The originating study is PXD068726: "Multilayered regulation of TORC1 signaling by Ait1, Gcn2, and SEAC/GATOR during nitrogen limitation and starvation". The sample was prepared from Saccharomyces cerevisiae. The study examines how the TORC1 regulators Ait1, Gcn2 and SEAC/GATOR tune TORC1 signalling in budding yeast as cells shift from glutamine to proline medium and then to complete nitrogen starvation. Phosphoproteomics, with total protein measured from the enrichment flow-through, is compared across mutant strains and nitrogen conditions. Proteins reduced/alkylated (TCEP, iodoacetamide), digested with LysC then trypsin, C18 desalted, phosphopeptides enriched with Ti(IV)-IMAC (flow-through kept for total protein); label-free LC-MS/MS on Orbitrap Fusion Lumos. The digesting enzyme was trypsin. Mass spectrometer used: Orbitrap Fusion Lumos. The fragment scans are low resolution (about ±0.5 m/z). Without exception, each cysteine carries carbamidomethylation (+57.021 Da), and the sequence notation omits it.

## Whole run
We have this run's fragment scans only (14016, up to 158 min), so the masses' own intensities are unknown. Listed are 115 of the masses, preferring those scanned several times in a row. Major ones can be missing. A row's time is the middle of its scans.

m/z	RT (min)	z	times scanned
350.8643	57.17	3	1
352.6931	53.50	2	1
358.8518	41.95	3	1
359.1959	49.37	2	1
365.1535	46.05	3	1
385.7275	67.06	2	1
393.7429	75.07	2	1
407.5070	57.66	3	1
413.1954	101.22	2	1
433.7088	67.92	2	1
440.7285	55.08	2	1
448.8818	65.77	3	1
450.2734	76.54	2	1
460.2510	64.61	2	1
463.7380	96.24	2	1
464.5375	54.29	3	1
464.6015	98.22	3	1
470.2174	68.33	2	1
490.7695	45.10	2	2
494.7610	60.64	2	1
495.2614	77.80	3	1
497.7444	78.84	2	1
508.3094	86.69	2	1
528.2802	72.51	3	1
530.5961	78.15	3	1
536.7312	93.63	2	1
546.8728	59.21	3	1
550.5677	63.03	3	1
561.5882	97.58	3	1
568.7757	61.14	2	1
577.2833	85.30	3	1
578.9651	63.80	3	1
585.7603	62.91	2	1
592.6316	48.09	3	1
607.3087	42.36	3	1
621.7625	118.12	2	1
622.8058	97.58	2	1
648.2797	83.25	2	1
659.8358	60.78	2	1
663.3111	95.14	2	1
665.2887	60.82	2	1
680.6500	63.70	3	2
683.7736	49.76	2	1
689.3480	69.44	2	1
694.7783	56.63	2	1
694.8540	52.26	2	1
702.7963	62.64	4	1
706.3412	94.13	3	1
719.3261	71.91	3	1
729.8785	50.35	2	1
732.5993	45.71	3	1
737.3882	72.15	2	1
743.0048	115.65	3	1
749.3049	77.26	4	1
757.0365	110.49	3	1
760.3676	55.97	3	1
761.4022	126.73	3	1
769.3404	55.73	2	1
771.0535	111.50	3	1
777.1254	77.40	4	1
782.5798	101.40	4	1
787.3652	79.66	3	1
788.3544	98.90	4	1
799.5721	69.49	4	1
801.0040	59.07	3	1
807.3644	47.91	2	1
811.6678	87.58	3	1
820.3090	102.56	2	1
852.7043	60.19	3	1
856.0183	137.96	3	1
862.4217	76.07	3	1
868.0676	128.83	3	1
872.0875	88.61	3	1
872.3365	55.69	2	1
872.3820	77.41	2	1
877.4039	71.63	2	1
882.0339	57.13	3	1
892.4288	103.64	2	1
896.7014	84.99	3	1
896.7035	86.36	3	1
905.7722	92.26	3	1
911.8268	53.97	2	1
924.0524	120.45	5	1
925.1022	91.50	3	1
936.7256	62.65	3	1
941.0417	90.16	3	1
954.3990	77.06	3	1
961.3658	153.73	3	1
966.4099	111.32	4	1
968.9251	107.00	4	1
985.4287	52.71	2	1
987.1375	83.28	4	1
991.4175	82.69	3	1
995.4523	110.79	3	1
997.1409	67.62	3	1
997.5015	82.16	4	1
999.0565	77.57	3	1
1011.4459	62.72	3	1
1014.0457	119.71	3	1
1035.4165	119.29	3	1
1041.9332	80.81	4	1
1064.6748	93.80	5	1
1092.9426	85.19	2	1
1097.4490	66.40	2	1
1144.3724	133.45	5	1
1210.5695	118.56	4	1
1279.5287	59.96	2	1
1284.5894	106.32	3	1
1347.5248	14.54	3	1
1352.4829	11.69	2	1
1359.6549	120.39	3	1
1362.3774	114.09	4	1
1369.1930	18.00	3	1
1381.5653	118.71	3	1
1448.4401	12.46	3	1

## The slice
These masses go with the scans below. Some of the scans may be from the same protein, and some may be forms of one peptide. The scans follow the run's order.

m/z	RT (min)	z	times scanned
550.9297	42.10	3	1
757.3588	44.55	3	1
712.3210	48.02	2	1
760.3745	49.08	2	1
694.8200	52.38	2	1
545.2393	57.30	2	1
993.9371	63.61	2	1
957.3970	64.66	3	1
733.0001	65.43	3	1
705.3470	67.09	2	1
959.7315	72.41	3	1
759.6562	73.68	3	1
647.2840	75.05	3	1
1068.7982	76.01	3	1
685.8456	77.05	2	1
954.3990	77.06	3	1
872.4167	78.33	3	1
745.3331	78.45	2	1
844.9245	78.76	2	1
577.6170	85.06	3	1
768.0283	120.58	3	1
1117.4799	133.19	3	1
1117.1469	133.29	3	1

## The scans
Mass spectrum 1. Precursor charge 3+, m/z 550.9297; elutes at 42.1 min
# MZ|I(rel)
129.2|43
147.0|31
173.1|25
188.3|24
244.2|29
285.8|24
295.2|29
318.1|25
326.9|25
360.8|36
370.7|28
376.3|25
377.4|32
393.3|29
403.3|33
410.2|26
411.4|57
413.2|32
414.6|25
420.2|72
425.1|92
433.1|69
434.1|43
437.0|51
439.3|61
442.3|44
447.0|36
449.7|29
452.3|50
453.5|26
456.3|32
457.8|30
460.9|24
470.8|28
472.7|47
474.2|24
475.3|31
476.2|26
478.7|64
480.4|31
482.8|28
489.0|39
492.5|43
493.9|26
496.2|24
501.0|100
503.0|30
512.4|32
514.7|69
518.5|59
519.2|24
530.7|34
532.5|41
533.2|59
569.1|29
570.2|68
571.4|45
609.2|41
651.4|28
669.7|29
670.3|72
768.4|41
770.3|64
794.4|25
Explained peaks: 433.1 [y4], 570.2 [y5], 770.3 [y7], 518.5 [precursor-H3PO4 3+], 442.3 [y8 2+], 492.5 [b10-H3PO4 2+], 768.4 [b7], 147.0 [y1], 482.8 [b9-H2O 2+], 651.4 [y6-H2O], 318.1 [y3], 285.8 [y5 2+]
Peptide: ARTT(ph)SGNLTVHDGNK, very low, 35% or ART(ph)TSGNLTVHDGNK, very low, 35% or ARTTS(ph)GNLTVHDGNK, very low, 25%
From: DnaJ-like protein 1 (DJP1, P40564)

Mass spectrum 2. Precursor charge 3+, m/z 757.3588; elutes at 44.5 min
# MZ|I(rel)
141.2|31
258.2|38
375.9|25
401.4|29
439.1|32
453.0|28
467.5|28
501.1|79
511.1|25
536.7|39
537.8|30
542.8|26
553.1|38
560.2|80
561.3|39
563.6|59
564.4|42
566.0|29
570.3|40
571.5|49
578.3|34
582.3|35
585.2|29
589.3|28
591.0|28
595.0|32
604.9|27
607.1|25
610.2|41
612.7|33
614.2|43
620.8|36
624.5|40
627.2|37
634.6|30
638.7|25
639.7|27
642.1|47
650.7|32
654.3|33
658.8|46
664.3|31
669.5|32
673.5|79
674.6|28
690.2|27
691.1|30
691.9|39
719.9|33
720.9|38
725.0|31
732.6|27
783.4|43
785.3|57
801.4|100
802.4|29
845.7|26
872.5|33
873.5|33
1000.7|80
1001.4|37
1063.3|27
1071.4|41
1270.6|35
Explained peaks: 801.4 [b7], 560.2 [b5], 673.5 [b6], 570.3 [y5-H3PO4], 561.3 [b5 M+1], 1270.6 [y11], 872.5 [b8], 725.0 [precursor-H3PO4 3+], 401.4 [b7 2+], 802.4 [b7 M+1], 585.2 [y10 2+], 674.6 [b6 M+1], 638.7 [y17 3+]
Peptide: RSNSDLQAQTASQSQS(ph)PEKK, high, 85% or something unlisted, very low, 15%
From: Chromatin assembly factor 1 subunit A (RLF2, Q12495)

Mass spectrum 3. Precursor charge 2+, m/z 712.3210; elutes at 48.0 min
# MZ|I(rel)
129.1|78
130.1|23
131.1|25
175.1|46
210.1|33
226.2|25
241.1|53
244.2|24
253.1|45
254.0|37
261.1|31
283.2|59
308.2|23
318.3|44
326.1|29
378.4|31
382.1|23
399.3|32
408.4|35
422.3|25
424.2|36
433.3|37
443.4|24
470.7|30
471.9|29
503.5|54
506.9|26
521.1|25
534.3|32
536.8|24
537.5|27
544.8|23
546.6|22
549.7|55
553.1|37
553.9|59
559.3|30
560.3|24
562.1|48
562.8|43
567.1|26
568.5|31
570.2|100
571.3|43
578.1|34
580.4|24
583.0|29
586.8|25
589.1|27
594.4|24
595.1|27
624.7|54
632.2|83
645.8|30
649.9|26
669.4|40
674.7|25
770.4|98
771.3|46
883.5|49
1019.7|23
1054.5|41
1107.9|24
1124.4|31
Explained peaks: 570.2 [y5], 770.4 [y7], 129.1 [y1-H2O], 283.2 [b2], 553.9 [b10 2+], 883.5 [y8], 771.3 [y7 M+1], 318.3 [y3], 571.3 [y5 M+1], 1054.5 [y10], 669.4 [y6], 433.3 [y4], 261.1 [y2], 244.2 [y2-NH3], 443.4 [b5-H3PO4]
Peptide: TT(ph)SGNLTVHDGNK, low, 55% or T(ph)TSGNLTVHDGNK, very low, 35% or TTS(ph)GNLTVHDGNK, very low, 5%
From: DnaJ-like protein 1 (DJP1, P40564)

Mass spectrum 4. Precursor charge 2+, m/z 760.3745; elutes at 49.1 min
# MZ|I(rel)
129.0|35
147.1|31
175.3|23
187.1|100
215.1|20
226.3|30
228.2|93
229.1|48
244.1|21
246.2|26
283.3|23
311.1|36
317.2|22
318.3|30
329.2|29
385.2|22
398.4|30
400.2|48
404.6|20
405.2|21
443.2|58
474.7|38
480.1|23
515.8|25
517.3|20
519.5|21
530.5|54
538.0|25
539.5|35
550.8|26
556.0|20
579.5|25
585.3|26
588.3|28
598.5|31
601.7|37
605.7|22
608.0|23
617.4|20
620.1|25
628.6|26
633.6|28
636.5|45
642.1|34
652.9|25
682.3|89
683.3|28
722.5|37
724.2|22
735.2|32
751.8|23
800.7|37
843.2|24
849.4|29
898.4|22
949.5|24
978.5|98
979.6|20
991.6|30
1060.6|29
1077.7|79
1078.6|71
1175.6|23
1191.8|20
Explained peaks: 228.2 [b3-H2O], 682.3 [y6], 1077.7 [y10-H3PO4], 400.2 [y3], 129.0 [y1-H2O], 539.5 [y10-H3PO4 2+ or y9 2+], 147.1 [y1 or a2], 849.4 [y7], 683.3 [y6 M+1], 588.3 [y10 2+], 246.2 [b3], 585.3 [y5], 1175.6 [y10], 317.2 [a4]
Peptide: SSAVPQTS(ph)PGQPRK, high, 95%
From: Tyrosine-protein phosphatase CDC14 (CDC14, Q00684)

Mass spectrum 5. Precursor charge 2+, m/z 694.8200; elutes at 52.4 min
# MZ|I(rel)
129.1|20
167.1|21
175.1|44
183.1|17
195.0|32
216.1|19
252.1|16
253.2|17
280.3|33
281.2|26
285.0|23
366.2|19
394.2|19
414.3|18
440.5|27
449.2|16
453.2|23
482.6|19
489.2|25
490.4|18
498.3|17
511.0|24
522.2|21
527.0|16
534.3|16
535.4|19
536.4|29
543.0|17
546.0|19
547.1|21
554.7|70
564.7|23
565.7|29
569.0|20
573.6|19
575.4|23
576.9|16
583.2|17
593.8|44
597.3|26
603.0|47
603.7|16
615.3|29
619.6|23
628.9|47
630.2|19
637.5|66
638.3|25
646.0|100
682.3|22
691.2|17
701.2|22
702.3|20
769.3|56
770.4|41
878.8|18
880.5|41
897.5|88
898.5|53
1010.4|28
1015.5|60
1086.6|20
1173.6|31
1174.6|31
Explained peaks: 646.0 [precursor-H3PO4 2+], 897.5 [y7], 554.7 [y9 2+], 769.3 [y6], 898.5 [y7 M+1], 175.1 [y1], 1010.4 [y8], 453.2 [y3], 682.3 [y5], 522.2 [b5-H3PO4], 394.2 [b4-H3PO4], 449.2 [y7 2+]
Peptide: NS(ph)PIQSTKYDR, very high, 99%
From: Chromatin assembly factor 1 subunit A (RLF2, Q12495)

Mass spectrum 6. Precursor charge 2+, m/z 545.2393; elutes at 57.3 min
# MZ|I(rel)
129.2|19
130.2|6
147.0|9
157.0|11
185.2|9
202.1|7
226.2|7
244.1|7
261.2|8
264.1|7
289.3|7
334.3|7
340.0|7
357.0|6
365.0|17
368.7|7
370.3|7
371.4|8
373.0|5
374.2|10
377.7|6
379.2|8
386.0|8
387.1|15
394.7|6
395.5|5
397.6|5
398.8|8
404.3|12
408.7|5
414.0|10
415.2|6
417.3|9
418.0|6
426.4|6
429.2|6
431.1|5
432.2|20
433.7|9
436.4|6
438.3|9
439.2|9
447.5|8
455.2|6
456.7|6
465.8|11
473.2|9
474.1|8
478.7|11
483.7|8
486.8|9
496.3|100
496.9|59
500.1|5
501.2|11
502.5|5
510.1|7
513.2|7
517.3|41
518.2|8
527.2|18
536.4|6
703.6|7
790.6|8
Explained peaks: 496.3 [precursor-H3PO4 2+], 129.2 [y1-H2O], 374.2 [y3], 439.2 [b4-NH3], 147.0 [y1], 185.2 [b2-NH3], 261.2 [y2 or a3], 790.6 [y7-H3PO4], 202.1 [b2], 289.3 [b3], 244.1 [y2-NH3], 703.6 [y6-H3PO4], 455.2 [b5-H3PO4]
Peptide: SNSS(ph)PYLNK, very high, 98%
From: Phosphate system positive regulatory protein PHO4 (PHO4, P07270)

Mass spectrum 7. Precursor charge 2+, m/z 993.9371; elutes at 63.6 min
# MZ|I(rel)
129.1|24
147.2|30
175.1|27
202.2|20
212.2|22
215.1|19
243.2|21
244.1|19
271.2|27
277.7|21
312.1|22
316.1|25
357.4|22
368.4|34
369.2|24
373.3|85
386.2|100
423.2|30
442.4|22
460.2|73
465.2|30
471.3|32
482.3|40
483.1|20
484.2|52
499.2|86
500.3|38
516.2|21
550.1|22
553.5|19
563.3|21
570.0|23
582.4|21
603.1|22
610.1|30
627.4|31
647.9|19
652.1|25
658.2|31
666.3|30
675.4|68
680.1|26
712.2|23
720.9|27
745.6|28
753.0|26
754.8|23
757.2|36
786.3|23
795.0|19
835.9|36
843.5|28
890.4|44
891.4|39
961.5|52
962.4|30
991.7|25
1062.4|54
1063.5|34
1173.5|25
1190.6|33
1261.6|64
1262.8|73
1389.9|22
Explained peaks: 386.2 [b4-H3PO4], 499.2 [b5-H3PO4], 373.3 [y3], 460.2 [y4], 675.4 [y6], 1261.6 [y12], 1062.4 [y10], 484.2 [b4], 961.5 [y9], 890.4 [y8], 500.3 [b5-H3PO4 M+1], 1063.5 [y10 M+1], 1190.6 [y11], 627.4 [b6-H3PO4], 147.2 [y1], 962.4 [y9 M+1], 271.2 [b3-H3PO4], 1173.5 [y11-NH3], 129.1 [y1-H2O], 786.3 [y7-NH3], 442.4 [y4-H2O], 202.2 [b2]
Peptide: SNS(ph)DLQAQTASQSQSPEK picked at isotope +1, moderate, 80% or S(ph)NSDLQAQTASQSQSPEK picked at isotope +1, very low, 15%
From: Chromatin assembly factor 1 subunit A (RLF2, Q12495)

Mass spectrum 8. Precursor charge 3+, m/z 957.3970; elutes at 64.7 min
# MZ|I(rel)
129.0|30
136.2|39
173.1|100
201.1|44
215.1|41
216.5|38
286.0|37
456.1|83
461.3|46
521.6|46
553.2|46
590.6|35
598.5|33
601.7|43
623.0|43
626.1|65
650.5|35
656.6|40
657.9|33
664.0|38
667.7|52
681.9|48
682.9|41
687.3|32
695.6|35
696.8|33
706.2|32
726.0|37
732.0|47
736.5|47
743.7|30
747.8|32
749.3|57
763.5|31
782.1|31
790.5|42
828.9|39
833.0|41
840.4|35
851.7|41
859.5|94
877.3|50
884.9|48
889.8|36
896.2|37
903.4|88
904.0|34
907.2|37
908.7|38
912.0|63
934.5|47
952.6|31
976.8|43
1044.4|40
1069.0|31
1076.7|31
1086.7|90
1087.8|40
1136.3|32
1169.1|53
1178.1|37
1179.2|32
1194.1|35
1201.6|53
Explained peaks: 173.1 [a2], 456.1 [y4], 201.1 [b2], 782.1 [y7]
Peptide: SLSSQSFDNETS(ph)PAHPRS(ph)PNDHGSR, low, 60% or SLSSQSFDNET(ph)SPAHPRS(ph)PNDHGSR, very low, 15% or something unlisted, very low, 25%
From: Protein VHS2 (VHS2, P40463), if the peptide is right

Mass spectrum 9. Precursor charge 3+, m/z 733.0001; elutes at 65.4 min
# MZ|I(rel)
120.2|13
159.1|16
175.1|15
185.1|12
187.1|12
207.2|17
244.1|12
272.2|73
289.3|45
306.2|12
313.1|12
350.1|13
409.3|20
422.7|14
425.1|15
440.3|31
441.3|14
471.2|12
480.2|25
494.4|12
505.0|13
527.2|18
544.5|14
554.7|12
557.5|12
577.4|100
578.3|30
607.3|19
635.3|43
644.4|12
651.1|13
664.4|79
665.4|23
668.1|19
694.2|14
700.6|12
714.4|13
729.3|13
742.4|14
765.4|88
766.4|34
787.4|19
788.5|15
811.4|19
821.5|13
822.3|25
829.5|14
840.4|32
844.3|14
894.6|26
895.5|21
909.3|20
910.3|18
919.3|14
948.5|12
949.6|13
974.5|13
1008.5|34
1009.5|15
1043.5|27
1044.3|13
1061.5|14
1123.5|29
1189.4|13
Explained peaks: 577.4 [y5], 765.4 [y7], 664.4 [y6], 272.2 [y2], 289.3 [y5 2+], 635.3 [y11 2+], 1008.5 [y9], 766.4 [y7 M+1], 840.4 [b7], 440.3 [b4-H3PO4], 578.3 [y5 M+1], 1123.5 [y10], 894.6 [y8], 480.2 [y4], 665.4 [y6 M+1], 409.3 [y3], 607.3 [b5-H2O], 1009.5 [y9 M+1], 175.1 [y1], 425.1 [b3], 742.4 [b7-H3PO4], 829.5 [b8-H3PO4], 505.0 [y9 2+], 1189.4 [b10], 120.2 [imm. F], 700.6 [precursor-H3PO4 3+], 313.1 [b5 2+]
Peptide: TRS(ph)LSSQSFDNETSPAHPR, low, 40% or TRSLS(ph)SQSFDNETSPAHPR, very low, 35% or T(ph)RSLSSQSFDNETSPAHPR, very low, 15%
From: Protein VHS2 (VHS2, P40463)

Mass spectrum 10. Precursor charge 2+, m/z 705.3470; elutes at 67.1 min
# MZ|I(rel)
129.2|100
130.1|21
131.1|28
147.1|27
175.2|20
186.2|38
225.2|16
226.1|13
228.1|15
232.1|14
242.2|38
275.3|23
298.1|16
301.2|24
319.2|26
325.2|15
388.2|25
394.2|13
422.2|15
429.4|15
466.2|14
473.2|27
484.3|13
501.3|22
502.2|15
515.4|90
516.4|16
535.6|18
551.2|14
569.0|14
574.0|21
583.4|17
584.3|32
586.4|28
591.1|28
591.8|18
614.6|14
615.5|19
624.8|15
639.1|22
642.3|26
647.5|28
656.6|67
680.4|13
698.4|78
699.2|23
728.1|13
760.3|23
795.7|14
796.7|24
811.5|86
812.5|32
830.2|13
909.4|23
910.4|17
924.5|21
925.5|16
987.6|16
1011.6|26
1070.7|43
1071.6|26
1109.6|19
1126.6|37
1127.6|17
Explained peaks: 515.4 [y5], 811.5 [y8-H3PO4], 698.4 [y7-H3PO4], 656.6 [precursor-H3PO4 2+], 186.2 [b2], 1126.6 [y11-H3PO4], 584.3 [y6-H3PO4], 812.5 [y8-H3PO4 M+1], 586.4 [a6], 473.2 [a5], 1011.6 [y10-H3PO4], 319.2 [y3], 388.2 [b4], 301.2 [b3], 909.4 [y8], 699.2 [y7-H3PO4 M+1], 501.3 [b5], 924.5 [y9-H3PO4], 175.2 [y1], 1109.6 [y10], 1127.6 [y11-H3PO4 M+1], 910.4 [y8 M+1], 516.4 [y5 M+1], 232.1 [y2], 484.3 [b5-NH3]
Peptide: GKDSIINS(ph)PVSGR, very high, 99%
From: Phosphopantothenoylcysteine decarboxylase subunit SIS2 (SIS2, P36024)

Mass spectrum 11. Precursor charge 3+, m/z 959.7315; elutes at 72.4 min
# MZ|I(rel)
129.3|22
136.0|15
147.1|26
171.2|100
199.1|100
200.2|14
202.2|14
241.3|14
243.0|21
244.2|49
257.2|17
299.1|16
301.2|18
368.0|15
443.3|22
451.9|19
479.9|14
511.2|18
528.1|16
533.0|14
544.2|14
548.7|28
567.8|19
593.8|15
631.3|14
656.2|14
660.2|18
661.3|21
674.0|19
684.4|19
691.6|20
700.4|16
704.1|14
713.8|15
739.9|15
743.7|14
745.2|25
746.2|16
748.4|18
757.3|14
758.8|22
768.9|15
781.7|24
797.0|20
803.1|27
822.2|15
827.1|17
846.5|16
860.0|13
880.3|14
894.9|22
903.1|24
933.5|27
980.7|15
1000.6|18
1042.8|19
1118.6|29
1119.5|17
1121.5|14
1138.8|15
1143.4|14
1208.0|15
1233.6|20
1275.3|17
Explained peaks: 199.1 [b2], 171.2 [a2], 244.2 [y2], 147.1 [y1], 745.2 [y6], 903.1 [y15 2+], 758.8 [b13 2+], 1233.6 [y11], 846.5 [y7], 746.2 [y6 M+1], 136.0 [imm. Y], 544.2 [y4], 880.3 [b15 2+]
Peptide: VVIESNNSDDES(ph)M(ox)QDTNGTSNHYPK, very low, 35% or VVIES(ph)NNSDDESM(ox)QDTNGTSNHYPK, very low, 30% or VVIESNNS(ph)DDESM(ox)QDTNGTSNHYPK, very low, 20% or something unlisted, very low, 15%
From: Tyrosine-protein phosphatase CDC14 (CDC14, Q00684)

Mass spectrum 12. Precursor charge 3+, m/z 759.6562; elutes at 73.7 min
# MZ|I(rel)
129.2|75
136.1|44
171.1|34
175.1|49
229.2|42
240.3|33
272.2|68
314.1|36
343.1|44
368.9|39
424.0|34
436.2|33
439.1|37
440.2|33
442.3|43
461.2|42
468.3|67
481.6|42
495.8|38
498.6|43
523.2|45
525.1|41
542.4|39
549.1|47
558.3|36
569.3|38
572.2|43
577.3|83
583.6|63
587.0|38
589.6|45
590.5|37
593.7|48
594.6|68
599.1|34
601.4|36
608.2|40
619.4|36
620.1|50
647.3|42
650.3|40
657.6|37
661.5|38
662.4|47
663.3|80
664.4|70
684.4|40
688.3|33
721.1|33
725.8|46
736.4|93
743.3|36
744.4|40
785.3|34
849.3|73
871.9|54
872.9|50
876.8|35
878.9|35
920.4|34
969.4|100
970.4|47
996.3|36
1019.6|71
Explained peaks: 577.3 [y5], 272.2 [y2], 175.1 [y1], 743.3 [y13 2+], 920.4 [b7]
Peptide: TRS(ph)LS(ph)SQSFDNETSPAHPR, very low, 10% or TRSLSSQSFDNET(ph)S(ph)PAHPR, very low, 5% or TRS(ph)LSSQSFDNETS(ph)PAHPR, very low, 5% or T(ph)RSLS(ph)SQSFDNETSPAHPR, very low, 5% or something unlisted, moderate, 75%
From: Protein VHS2 (VHS2, P40463), if the peptide is right

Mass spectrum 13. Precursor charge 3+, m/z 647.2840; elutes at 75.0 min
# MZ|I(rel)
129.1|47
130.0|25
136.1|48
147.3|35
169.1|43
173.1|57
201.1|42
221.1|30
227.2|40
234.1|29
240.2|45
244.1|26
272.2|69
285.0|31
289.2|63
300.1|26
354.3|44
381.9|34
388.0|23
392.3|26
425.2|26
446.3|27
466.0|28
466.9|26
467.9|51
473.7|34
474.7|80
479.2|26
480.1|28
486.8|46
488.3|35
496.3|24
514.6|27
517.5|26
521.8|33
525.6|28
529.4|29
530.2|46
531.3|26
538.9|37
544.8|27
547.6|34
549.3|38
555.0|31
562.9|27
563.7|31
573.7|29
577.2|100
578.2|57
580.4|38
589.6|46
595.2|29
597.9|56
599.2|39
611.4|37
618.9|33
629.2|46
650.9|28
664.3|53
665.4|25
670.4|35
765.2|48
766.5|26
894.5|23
Explained peaks: 577.2 [y5], 474.7 [b9-H3PO4 2+], 272.2 [y2], 173.1 [a2], 664.3 [y6], 201.1 [b2], 480.1 [y4], 514.6 [b9-H2O 2+], 766.5 [b14 2+], 665.4 [y6 M+1], 894.5 [y8]
Peptide: SLSS(ph)QSFDNETSPAHPR, very low, 30% or SLS(ph)SQSFDNETSPAHPR, very low, 25% or SLSSQS(ph)FDNETSPAHPR, very low, 25% or SLSSQSFDNET(ph)SPAHPR, very low, 10%
From: Protein VHS2 (VHS2, P40463)

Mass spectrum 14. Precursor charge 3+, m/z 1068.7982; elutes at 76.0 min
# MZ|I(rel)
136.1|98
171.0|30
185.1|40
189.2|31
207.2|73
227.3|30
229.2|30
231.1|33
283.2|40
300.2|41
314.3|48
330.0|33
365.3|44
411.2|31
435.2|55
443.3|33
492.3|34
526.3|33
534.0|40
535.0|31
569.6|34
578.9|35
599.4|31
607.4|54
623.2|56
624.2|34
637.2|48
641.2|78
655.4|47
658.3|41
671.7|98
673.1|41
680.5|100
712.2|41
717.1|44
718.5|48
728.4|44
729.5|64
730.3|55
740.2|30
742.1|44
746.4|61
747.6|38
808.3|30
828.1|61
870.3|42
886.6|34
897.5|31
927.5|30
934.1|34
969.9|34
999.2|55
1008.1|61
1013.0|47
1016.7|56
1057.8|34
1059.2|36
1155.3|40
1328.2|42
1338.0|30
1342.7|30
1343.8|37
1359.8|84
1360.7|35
Explained peaks: 680.5 [b13 2+], 1359.8 [b13], 207.2 [y2], 828.1 [b16-H3PO4 2+], 746.4 [b6], 435.2 [y4], 747.6 [b6 M+1], 1360.7 [b13 M+1], 229.2 [a2], 1342.7 [b13-NH3]
Peptide: QQHRPVPATSAGEPT(ph)DETEPESDTEVETS, very low, 30% or something unlisted, moderate, 70%
From: G1-specific transcriptional repressor WHI5 (WHI5, Q12416), if the peptide is right

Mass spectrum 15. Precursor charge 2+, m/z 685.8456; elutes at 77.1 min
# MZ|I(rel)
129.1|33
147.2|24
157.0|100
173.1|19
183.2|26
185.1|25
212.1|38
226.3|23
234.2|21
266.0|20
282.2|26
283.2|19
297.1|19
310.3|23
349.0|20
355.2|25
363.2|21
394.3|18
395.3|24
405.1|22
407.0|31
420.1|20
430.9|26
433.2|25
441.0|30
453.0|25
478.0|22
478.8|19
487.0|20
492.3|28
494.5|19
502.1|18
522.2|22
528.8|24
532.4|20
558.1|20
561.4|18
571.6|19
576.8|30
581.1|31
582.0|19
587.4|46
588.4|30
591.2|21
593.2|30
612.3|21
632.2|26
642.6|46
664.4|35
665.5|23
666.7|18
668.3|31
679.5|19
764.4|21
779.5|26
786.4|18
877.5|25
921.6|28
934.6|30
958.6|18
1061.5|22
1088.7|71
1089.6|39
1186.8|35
Explained peaks: 157.0 [a2], 1088.7 [y10-H3PO4], 642.6 [y11 2+], 1089.6 [y9], 1186.8 [y10], 129.1 [y1-H2O], 282.2 [b3], 779.5 [y7-H3PO4], 185.1 [b2], 877.5 [y7], 147.2 [y1], 395.3 [b4], 363.2 [y3-H2O], 764.4 [y6], 494.5 [b5], 958.6 [y8-H2O]
Peptide: SPPLVISES(ph)PHK, high, 90% or SPPLVIS(ph)ESPHK, very low, 5%
From: CCR4-NOT transcriptional complex subunit CAF120 (CAF120, P53836)

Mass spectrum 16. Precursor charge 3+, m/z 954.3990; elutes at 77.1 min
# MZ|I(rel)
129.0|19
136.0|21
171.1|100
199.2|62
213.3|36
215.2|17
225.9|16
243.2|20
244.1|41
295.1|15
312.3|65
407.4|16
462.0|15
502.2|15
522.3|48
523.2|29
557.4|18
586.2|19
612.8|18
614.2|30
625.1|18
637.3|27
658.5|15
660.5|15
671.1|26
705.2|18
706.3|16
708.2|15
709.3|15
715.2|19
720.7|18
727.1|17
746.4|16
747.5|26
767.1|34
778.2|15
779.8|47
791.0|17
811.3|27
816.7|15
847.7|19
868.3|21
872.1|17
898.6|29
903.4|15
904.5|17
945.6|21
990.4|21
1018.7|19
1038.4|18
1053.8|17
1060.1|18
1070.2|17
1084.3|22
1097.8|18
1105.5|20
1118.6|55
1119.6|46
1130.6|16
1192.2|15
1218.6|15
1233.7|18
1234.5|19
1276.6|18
Explained peaks: 171.1 [a2], 312.3 [b3], 199.2 [b2], 1118.6 [y10], 1119.6 [y10 M+1], 244.1 [y2], 136.0 [imm. Y], 1233.7 [y11], 1053.8 [y18 2+ or b20-H3PO4 2+], 407.4 [y3], 903.4 [y8], 658.5 [y5]
Peptide: VVIESNNSDDES(ph)MQDTNGTSNHYPK, very low, 35% or VVIES(ph)NNSDDESMQDTNGTSNHYPK, very low, 25% or VVIESNNS(ph)DDESMQDTNGTSNHYPK, very low, 25% or something unlisted, very low, 15%
From: Tyrosine-protein phosphatase CDC14 (CDC14, Q00684)

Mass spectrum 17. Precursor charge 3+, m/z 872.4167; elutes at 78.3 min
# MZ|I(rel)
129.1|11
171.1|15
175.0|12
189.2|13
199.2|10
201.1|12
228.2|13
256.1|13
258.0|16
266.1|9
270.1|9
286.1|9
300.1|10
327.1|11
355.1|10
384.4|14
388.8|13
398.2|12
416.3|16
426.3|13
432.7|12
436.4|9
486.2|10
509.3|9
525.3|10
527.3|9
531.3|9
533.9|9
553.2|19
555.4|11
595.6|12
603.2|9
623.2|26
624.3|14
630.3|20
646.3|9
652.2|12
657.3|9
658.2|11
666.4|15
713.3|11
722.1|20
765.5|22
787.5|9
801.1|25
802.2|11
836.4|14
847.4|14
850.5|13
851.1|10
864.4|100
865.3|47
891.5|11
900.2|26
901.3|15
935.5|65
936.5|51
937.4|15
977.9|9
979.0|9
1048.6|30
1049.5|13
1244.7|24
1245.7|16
Explained peaks: 864.4 [y8], 935.5 [y9], 865.3 [y8 M+1], 1048.6 [y10], 801.1 [y16-H3PO4 2+], 1244.7 [y12], 765.5 [y15-H3PO4 2+], 630.3 [y6], 416.3 [b5-H2O], 1245.7 [y12 M+1], 171.1 [b2-H2O], 666.4 [y19 3+], 847.4 [y8-NH3], 384.4 [y7 2+], 189.2 [b2], 1049.5 [y10 M+1], 432.7 [y8 2+], 175.0 [y1], 486.2 [y4]
Peptide: TSSSAEGVVVASES(ph)PVIAPHGSSHSR, low, 55% or TSSSAEGVVVAS(ph)ESPVIAPHGSSHSR, low, 45%
From: Phosphate system positive regulatory protein PHO4 (PHO4, P07270)

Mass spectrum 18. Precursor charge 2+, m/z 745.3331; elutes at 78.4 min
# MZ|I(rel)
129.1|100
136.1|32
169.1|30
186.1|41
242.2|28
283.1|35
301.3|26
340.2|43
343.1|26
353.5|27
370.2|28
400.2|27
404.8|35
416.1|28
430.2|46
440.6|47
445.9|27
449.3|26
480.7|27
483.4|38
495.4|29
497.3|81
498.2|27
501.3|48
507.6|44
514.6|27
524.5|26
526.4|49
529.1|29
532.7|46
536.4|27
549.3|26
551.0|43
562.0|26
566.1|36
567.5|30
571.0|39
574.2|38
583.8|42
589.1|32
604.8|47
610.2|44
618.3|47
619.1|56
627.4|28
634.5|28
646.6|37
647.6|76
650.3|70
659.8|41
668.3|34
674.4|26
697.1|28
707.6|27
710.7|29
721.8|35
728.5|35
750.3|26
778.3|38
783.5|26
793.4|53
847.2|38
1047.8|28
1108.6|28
Explained peaks: 497.3 [y5-H3PO4 or b10-H3PO4 2+], 501.3 [b5], 186.1 [b2], 778.3 [y7-H3PO4], 283.1 [b3-H2O], 728.5 [b7], 169.1 [b2-NH3], 495.4 [y8 2+], 370.2 [b4-H2O], 400.2 [y4-H3PO4], 301.3 [b3 or y3-H3PO4]
Peptide: GKDSIINS(ph)PVS(ph)GR, very high, 99%
From: Phosphopantothenoylcysteine decarboxylase subunit SIS2 (SIS2, P36024)

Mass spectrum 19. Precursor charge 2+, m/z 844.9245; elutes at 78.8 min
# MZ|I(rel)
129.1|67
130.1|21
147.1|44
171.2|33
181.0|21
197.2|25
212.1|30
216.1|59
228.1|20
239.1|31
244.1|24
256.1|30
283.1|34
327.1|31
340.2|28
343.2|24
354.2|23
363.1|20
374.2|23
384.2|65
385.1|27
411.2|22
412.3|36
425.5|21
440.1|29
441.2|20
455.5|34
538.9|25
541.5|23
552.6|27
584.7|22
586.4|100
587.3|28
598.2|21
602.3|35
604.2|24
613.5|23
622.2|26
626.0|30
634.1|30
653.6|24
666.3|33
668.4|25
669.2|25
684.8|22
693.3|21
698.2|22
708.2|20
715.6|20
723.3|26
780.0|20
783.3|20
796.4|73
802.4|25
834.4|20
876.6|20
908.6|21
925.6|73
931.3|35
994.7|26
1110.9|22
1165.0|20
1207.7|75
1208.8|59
Explained peaks: 586.4 [y5], 1207.7 [y11], 925.6 [y8], 129.1 [y1-H2O], 384.2 [b4-H3PO4], 1208.8 [y11 M+1], 147.1 [y1], 666.3 [b13-H3PO4 2+ or b7-H3PO4], 239.1 [a2], 256.1 [b3-H3PO4], 587.3 [y5 M+1], 668.4 [y12 2+], 354.2 [b3], 374.2 [y3], 693.3 [b6], 908.6 [y8-NH3], 876.6 [b9-H3PO4], 715.6 [y6 or b13 2+]
Peptide: S(ph)VSKPNAPLEPDNIK, moderate, 80% or SVS(ph)KPNAPLEPDNIK, very low, 20%
From: Probable DNA-binding protein SNT1 (SNT1, P25357)

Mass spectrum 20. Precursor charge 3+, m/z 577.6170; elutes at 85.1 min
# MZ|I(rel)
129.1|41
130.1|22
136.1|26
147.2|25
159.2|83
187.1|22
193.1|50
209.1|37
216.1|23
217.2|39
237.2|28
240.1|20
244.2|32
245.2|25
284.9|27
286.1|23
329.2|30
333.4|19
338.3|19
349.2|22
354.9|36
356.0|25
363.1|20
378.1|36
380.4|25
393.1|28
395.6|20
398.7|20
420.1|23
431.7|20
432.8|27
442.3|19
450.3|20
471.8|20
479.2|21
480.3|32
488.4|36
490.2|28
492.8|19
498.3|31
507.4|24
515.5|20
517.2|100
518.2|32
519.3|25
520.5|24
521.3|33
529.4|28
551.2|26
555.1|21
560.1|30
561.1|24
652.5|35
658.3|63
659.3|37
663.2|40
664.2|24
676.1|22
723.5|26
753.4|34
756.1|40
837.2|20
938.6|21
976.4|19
Explained peaks: 129.1 [y1-H2O], 652.5 [y6], 329.2 [b3], 551.2 [y5], 723.5 [y7], 147.2 [y1], 216.1 [b2], 349.2 [y3], 479.2 [b4-NH3], 398.7 [b8-H3PO4 2+], 837.2 [y8], 450.3 [y4]
Peptide: QSIS(ph)PTLSNATTTTTK, high, 85% or QSISPT(ph)LSNATTTTTK, very low, 5%
From: Phosphopantothenoylcysteine decarboxylase subunit SIS2 (SIS2, P36024)

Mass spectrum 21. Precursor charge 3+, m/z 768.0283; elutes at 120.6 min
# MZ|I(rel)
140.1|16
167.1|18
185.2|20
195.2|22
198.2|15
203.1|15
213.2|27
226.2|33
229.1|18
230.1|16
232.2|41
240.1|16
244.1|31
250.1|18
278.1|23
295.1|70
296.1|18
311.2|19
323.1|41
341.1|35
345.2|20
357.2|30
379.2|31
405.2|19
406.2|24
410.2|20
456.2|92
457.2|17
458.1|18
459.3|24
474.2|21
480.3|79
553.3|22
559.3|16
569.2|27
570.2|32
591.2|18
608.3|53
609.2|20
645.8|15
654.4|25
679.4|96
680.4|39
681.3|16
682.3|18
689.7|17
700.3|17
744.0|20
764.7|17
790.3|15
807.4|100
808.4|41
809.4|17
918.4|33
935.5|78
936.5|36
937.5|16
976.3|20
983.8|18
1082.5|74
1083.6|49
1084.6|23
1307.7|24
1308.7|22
Explained peaks: 807.4 [y7], 679.4 [y6], 456.2 [b4-H2O], 480.3 [y4], 935.5 [y8], 1082.5 [y9], 608.3 [y5], 1083.6 [y9 M+1], 808.4 [y7 M+1], 232.2 [y2], 680.4 [y6 M+1], 936.5 [y8 M+1], 341.1 [b3-H2O], 918.4 [y8-NH3], 570.2 [b5-NH3], 379.2 [y3], 569.2 [b5-H2O], 213.2 [b2-H2O], 654.4 [y11 2+], 1307.7 [y11], 1308.7 [y11 M+1], 474.2 [b4], 609.2 [y5 M+1], 682.3 [b6-H2O], 700.3 [b6], 457.2 [b4-H2O M+1], 203.1 [a2]
Peptide: ETQDLLQS(ph)PQFQQAQTFGR, very high, 99%
From: Phospholipid-transporting ATPase DNF1 (DNF1, P32660)

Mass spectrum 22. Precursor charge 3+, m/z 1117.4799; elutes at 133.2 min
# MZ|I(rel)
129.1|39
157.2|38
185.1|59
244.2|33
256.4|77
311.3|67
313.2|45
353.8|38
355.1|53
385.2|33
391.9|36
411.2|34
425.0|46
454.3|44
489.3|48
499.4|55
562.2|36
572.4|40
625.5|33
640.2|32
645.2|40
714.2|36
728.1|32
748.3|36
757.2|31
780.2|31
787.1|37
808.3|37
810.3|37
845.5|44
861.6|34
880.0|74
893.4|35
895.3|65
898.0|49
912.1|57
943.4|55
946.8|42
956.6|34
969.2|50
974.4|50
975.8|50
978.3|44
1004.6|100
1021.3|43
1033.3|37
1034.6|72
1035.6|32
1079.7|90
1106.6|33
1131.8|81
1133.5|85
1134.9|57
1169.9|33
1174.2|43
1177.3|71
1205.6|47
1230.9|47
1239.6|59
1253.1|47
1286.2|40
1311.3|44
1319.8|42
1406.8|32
Explained peaks: 311.3 [b2], 1134.9 [y11], 499.4 [y4], 1205.6 [y12], 1253.1 [b22 2+], 845.5 [y8], 1319.8 [y13], 946.8 [y9], 385.2 [y3], 1406.8 [y14]
Peptide: FYSYADMLS(ph)DDNNNNVSNATSTSSTANPLR picked at isotope +1, low, 40% or FYS(ph)YADMLSDDNNNNVSNATSTSSTANPLR picked at isotope +1, very low, 20% or FYSY(ph)ADMLSDDNNNNVSNATSTSSTANPLR picked at isotope +1, very low, 15% or FY(ph)SYADMLSDDNNNNVSNATSTSSTANPLR picked at isotope +1, very low, 5% or something unlisted, very low, 20%
From: Protein VHS2 (VHS2, P40463)

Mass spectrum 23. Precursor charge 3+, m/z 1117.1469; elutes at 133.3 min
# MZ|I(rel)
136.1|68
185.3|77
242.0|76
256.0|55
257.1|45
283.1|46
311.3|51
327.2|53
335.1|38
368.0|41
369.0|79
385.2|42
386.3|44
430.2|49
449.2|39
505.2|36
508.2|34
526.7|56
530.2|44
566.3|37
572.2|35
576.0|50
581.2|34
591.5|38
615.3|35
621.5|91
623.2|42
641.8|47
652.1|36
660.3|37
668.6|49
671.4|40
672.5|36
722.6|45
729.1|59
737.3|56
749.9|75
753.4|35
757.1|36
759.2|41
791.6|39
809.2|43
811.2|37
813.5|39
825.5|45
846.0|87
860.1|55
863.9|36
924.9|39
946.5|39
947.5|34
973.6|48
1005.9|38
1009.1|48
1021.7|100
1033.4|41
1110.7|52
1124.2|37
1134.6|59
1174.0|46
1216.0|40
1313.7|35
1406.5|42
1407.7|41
Explained peaks: 136.1 [imm. Y], 1134.6 [y11], 311.3 [b2], 283.1 [a2], 385.2 [y3], 1406.5 [y14], 1407.7 [y14 M+1], 1033.4 [y10], 671.4 [y6], 924.9 [y18 2+], 946.5 [y9], 753.4 [y15 2+]
Peptide: FYSYADMLS(ph)DDNNNNVSNATSTSSTANPLR, low, 40% or FYS(ph)YADMLSDDNNNNVSNATSTSSTANPLR, very low, 35% or FYSY(ph)ADMLSDDNNNNVSNATSTSSTANPLR, very low, 5% or something unlisted, very low, 20%
From: Protein VHS2 (VHS2, P40463), if the peptide is right

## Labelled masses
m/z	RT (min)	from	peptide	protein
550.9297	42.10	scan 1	ARTT(ph)SGNLTVHDGNK (site uncertain)	DJP1
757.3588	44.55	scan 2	RSNSDLQAQTASQSQS(ph)PEKK	RLF2
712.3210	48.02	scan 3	TT(ph)SGNLTVHDGNK (site uncertain)	DJP1
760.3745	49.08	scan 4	SSAVPQTS(ph)PGQPRK	CDC14
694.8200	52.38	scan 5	NS(ph)PIQSTKYDR	RLF2
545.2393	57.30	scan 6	SNSS(ph)PYLNK	PHO4
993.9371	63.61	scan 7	SNS(ph)DLQAQTASQSQSPEK picked at isotope +1 (site uncertain)	RLF2
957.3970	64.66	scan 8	SLSSQSFDNETS(ph)PAHPRS(ph)PNDHGSR (uncertain)	VHS2, if the peptide is right
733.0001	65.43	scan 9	TRS(ph)LSSQSFDNETSPAHPR (site uncertain)	VHS2
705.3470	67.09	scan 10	GKDSIINS(ph)PVSGR	SIS2
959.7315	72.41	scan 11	VVIESNNSDDES(ph)M(ox)QDTNGTSNHYPK (site uncertain)	CDC14
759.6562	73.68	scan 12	TRS(ph)LS(ph)SQSFDNETSPAHPR (only a guess)	VHS2, if the peptide is right
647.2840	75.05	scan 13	SLSS(ph)QSFDNETSPAHPR (site uncertain)	VHS2
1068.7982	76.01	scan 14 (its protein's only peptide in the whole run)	QQHRPVPATSAGEPT(ph)DETEPESDTEVETS (only a guess)	WHI5, if the peptide is right (rests on one peptide)
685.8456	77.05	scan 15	SPPLVISES(ph)PHK (site uncertain)	CAF120
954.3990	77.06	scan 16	VVIESNNSDDES(ph)MQDTNGTSNHYPK (site uncertain)	CDC14
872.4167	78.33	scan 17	TSSSAEGVVVASES(ph)PVIAPHGSSHSR (site uncertain)	PHO4
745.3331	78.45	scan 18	GKDSIINS(ph)PVS(ph)GR	SIS2
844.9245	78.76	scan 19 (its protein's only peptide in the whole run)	S(ph)VSKPNAPLEPDNIK (site uncertain)	SNT1 (rests on one peptide)
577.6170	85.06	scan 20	QSIS(ph)PTLSNATTTTTK (site uncertain)	SIS2
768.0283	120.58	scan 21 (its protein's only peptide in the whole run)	ETQDLLQS(ph)PQFQQAQTFGR	DNF1 (rests on one peptide)
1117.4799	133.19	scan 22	FYSYADMLS(ph)DDNNNNVSNATSTSSTANPLR picked at isotope +1 (site uncertain)	VHS2
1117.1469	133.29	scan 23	FYSYADMLS(ph)DDNNNNVSNATSTSSTANPLR (only a guess)	VHS2, if the peptide is right

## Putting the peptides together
- Scans 1 and 3: 2 peptides of DnaJ-like protein 1 (DJP1, P40564). These scans cover residues 164-178 of its 432 residues.
- Scans 2, 5 and 7: 3 peptides of Chromatin assembly factor 1 subunit A (RLF2, Q12495). These scans cover residues 93-103 and 500-519 of its 606 residues.
- Scans 4, 11 and 16: 2 peptides of Tyrosine-protein phosphatase CDC14 (CDC14, Q00684). These scans cover residues 422-435 and 460-484 of its 551 residues.
- Scans 6 and 17: 2 peptides of Phosphate system positive regulatory protein PHO4 (PHO4, P07270). These scans cover residues 149-157 and 210-235 of its 312 residues.
- Scans 9, 13 and 22: 3 peptides of Protein VHS2 (VHS2, P40463). These scans cover residues 170-188 and 200-229 of its 436 residues. Scans 8, 12 and 23 may belong here too.
- Scans 10, 18 and 20: 2 peptides of Phosphopantothenoylcysteine decarboxylase subunit SIS2 (SIS2, P36024). These scans cover residues 40-68 of its 562 residues.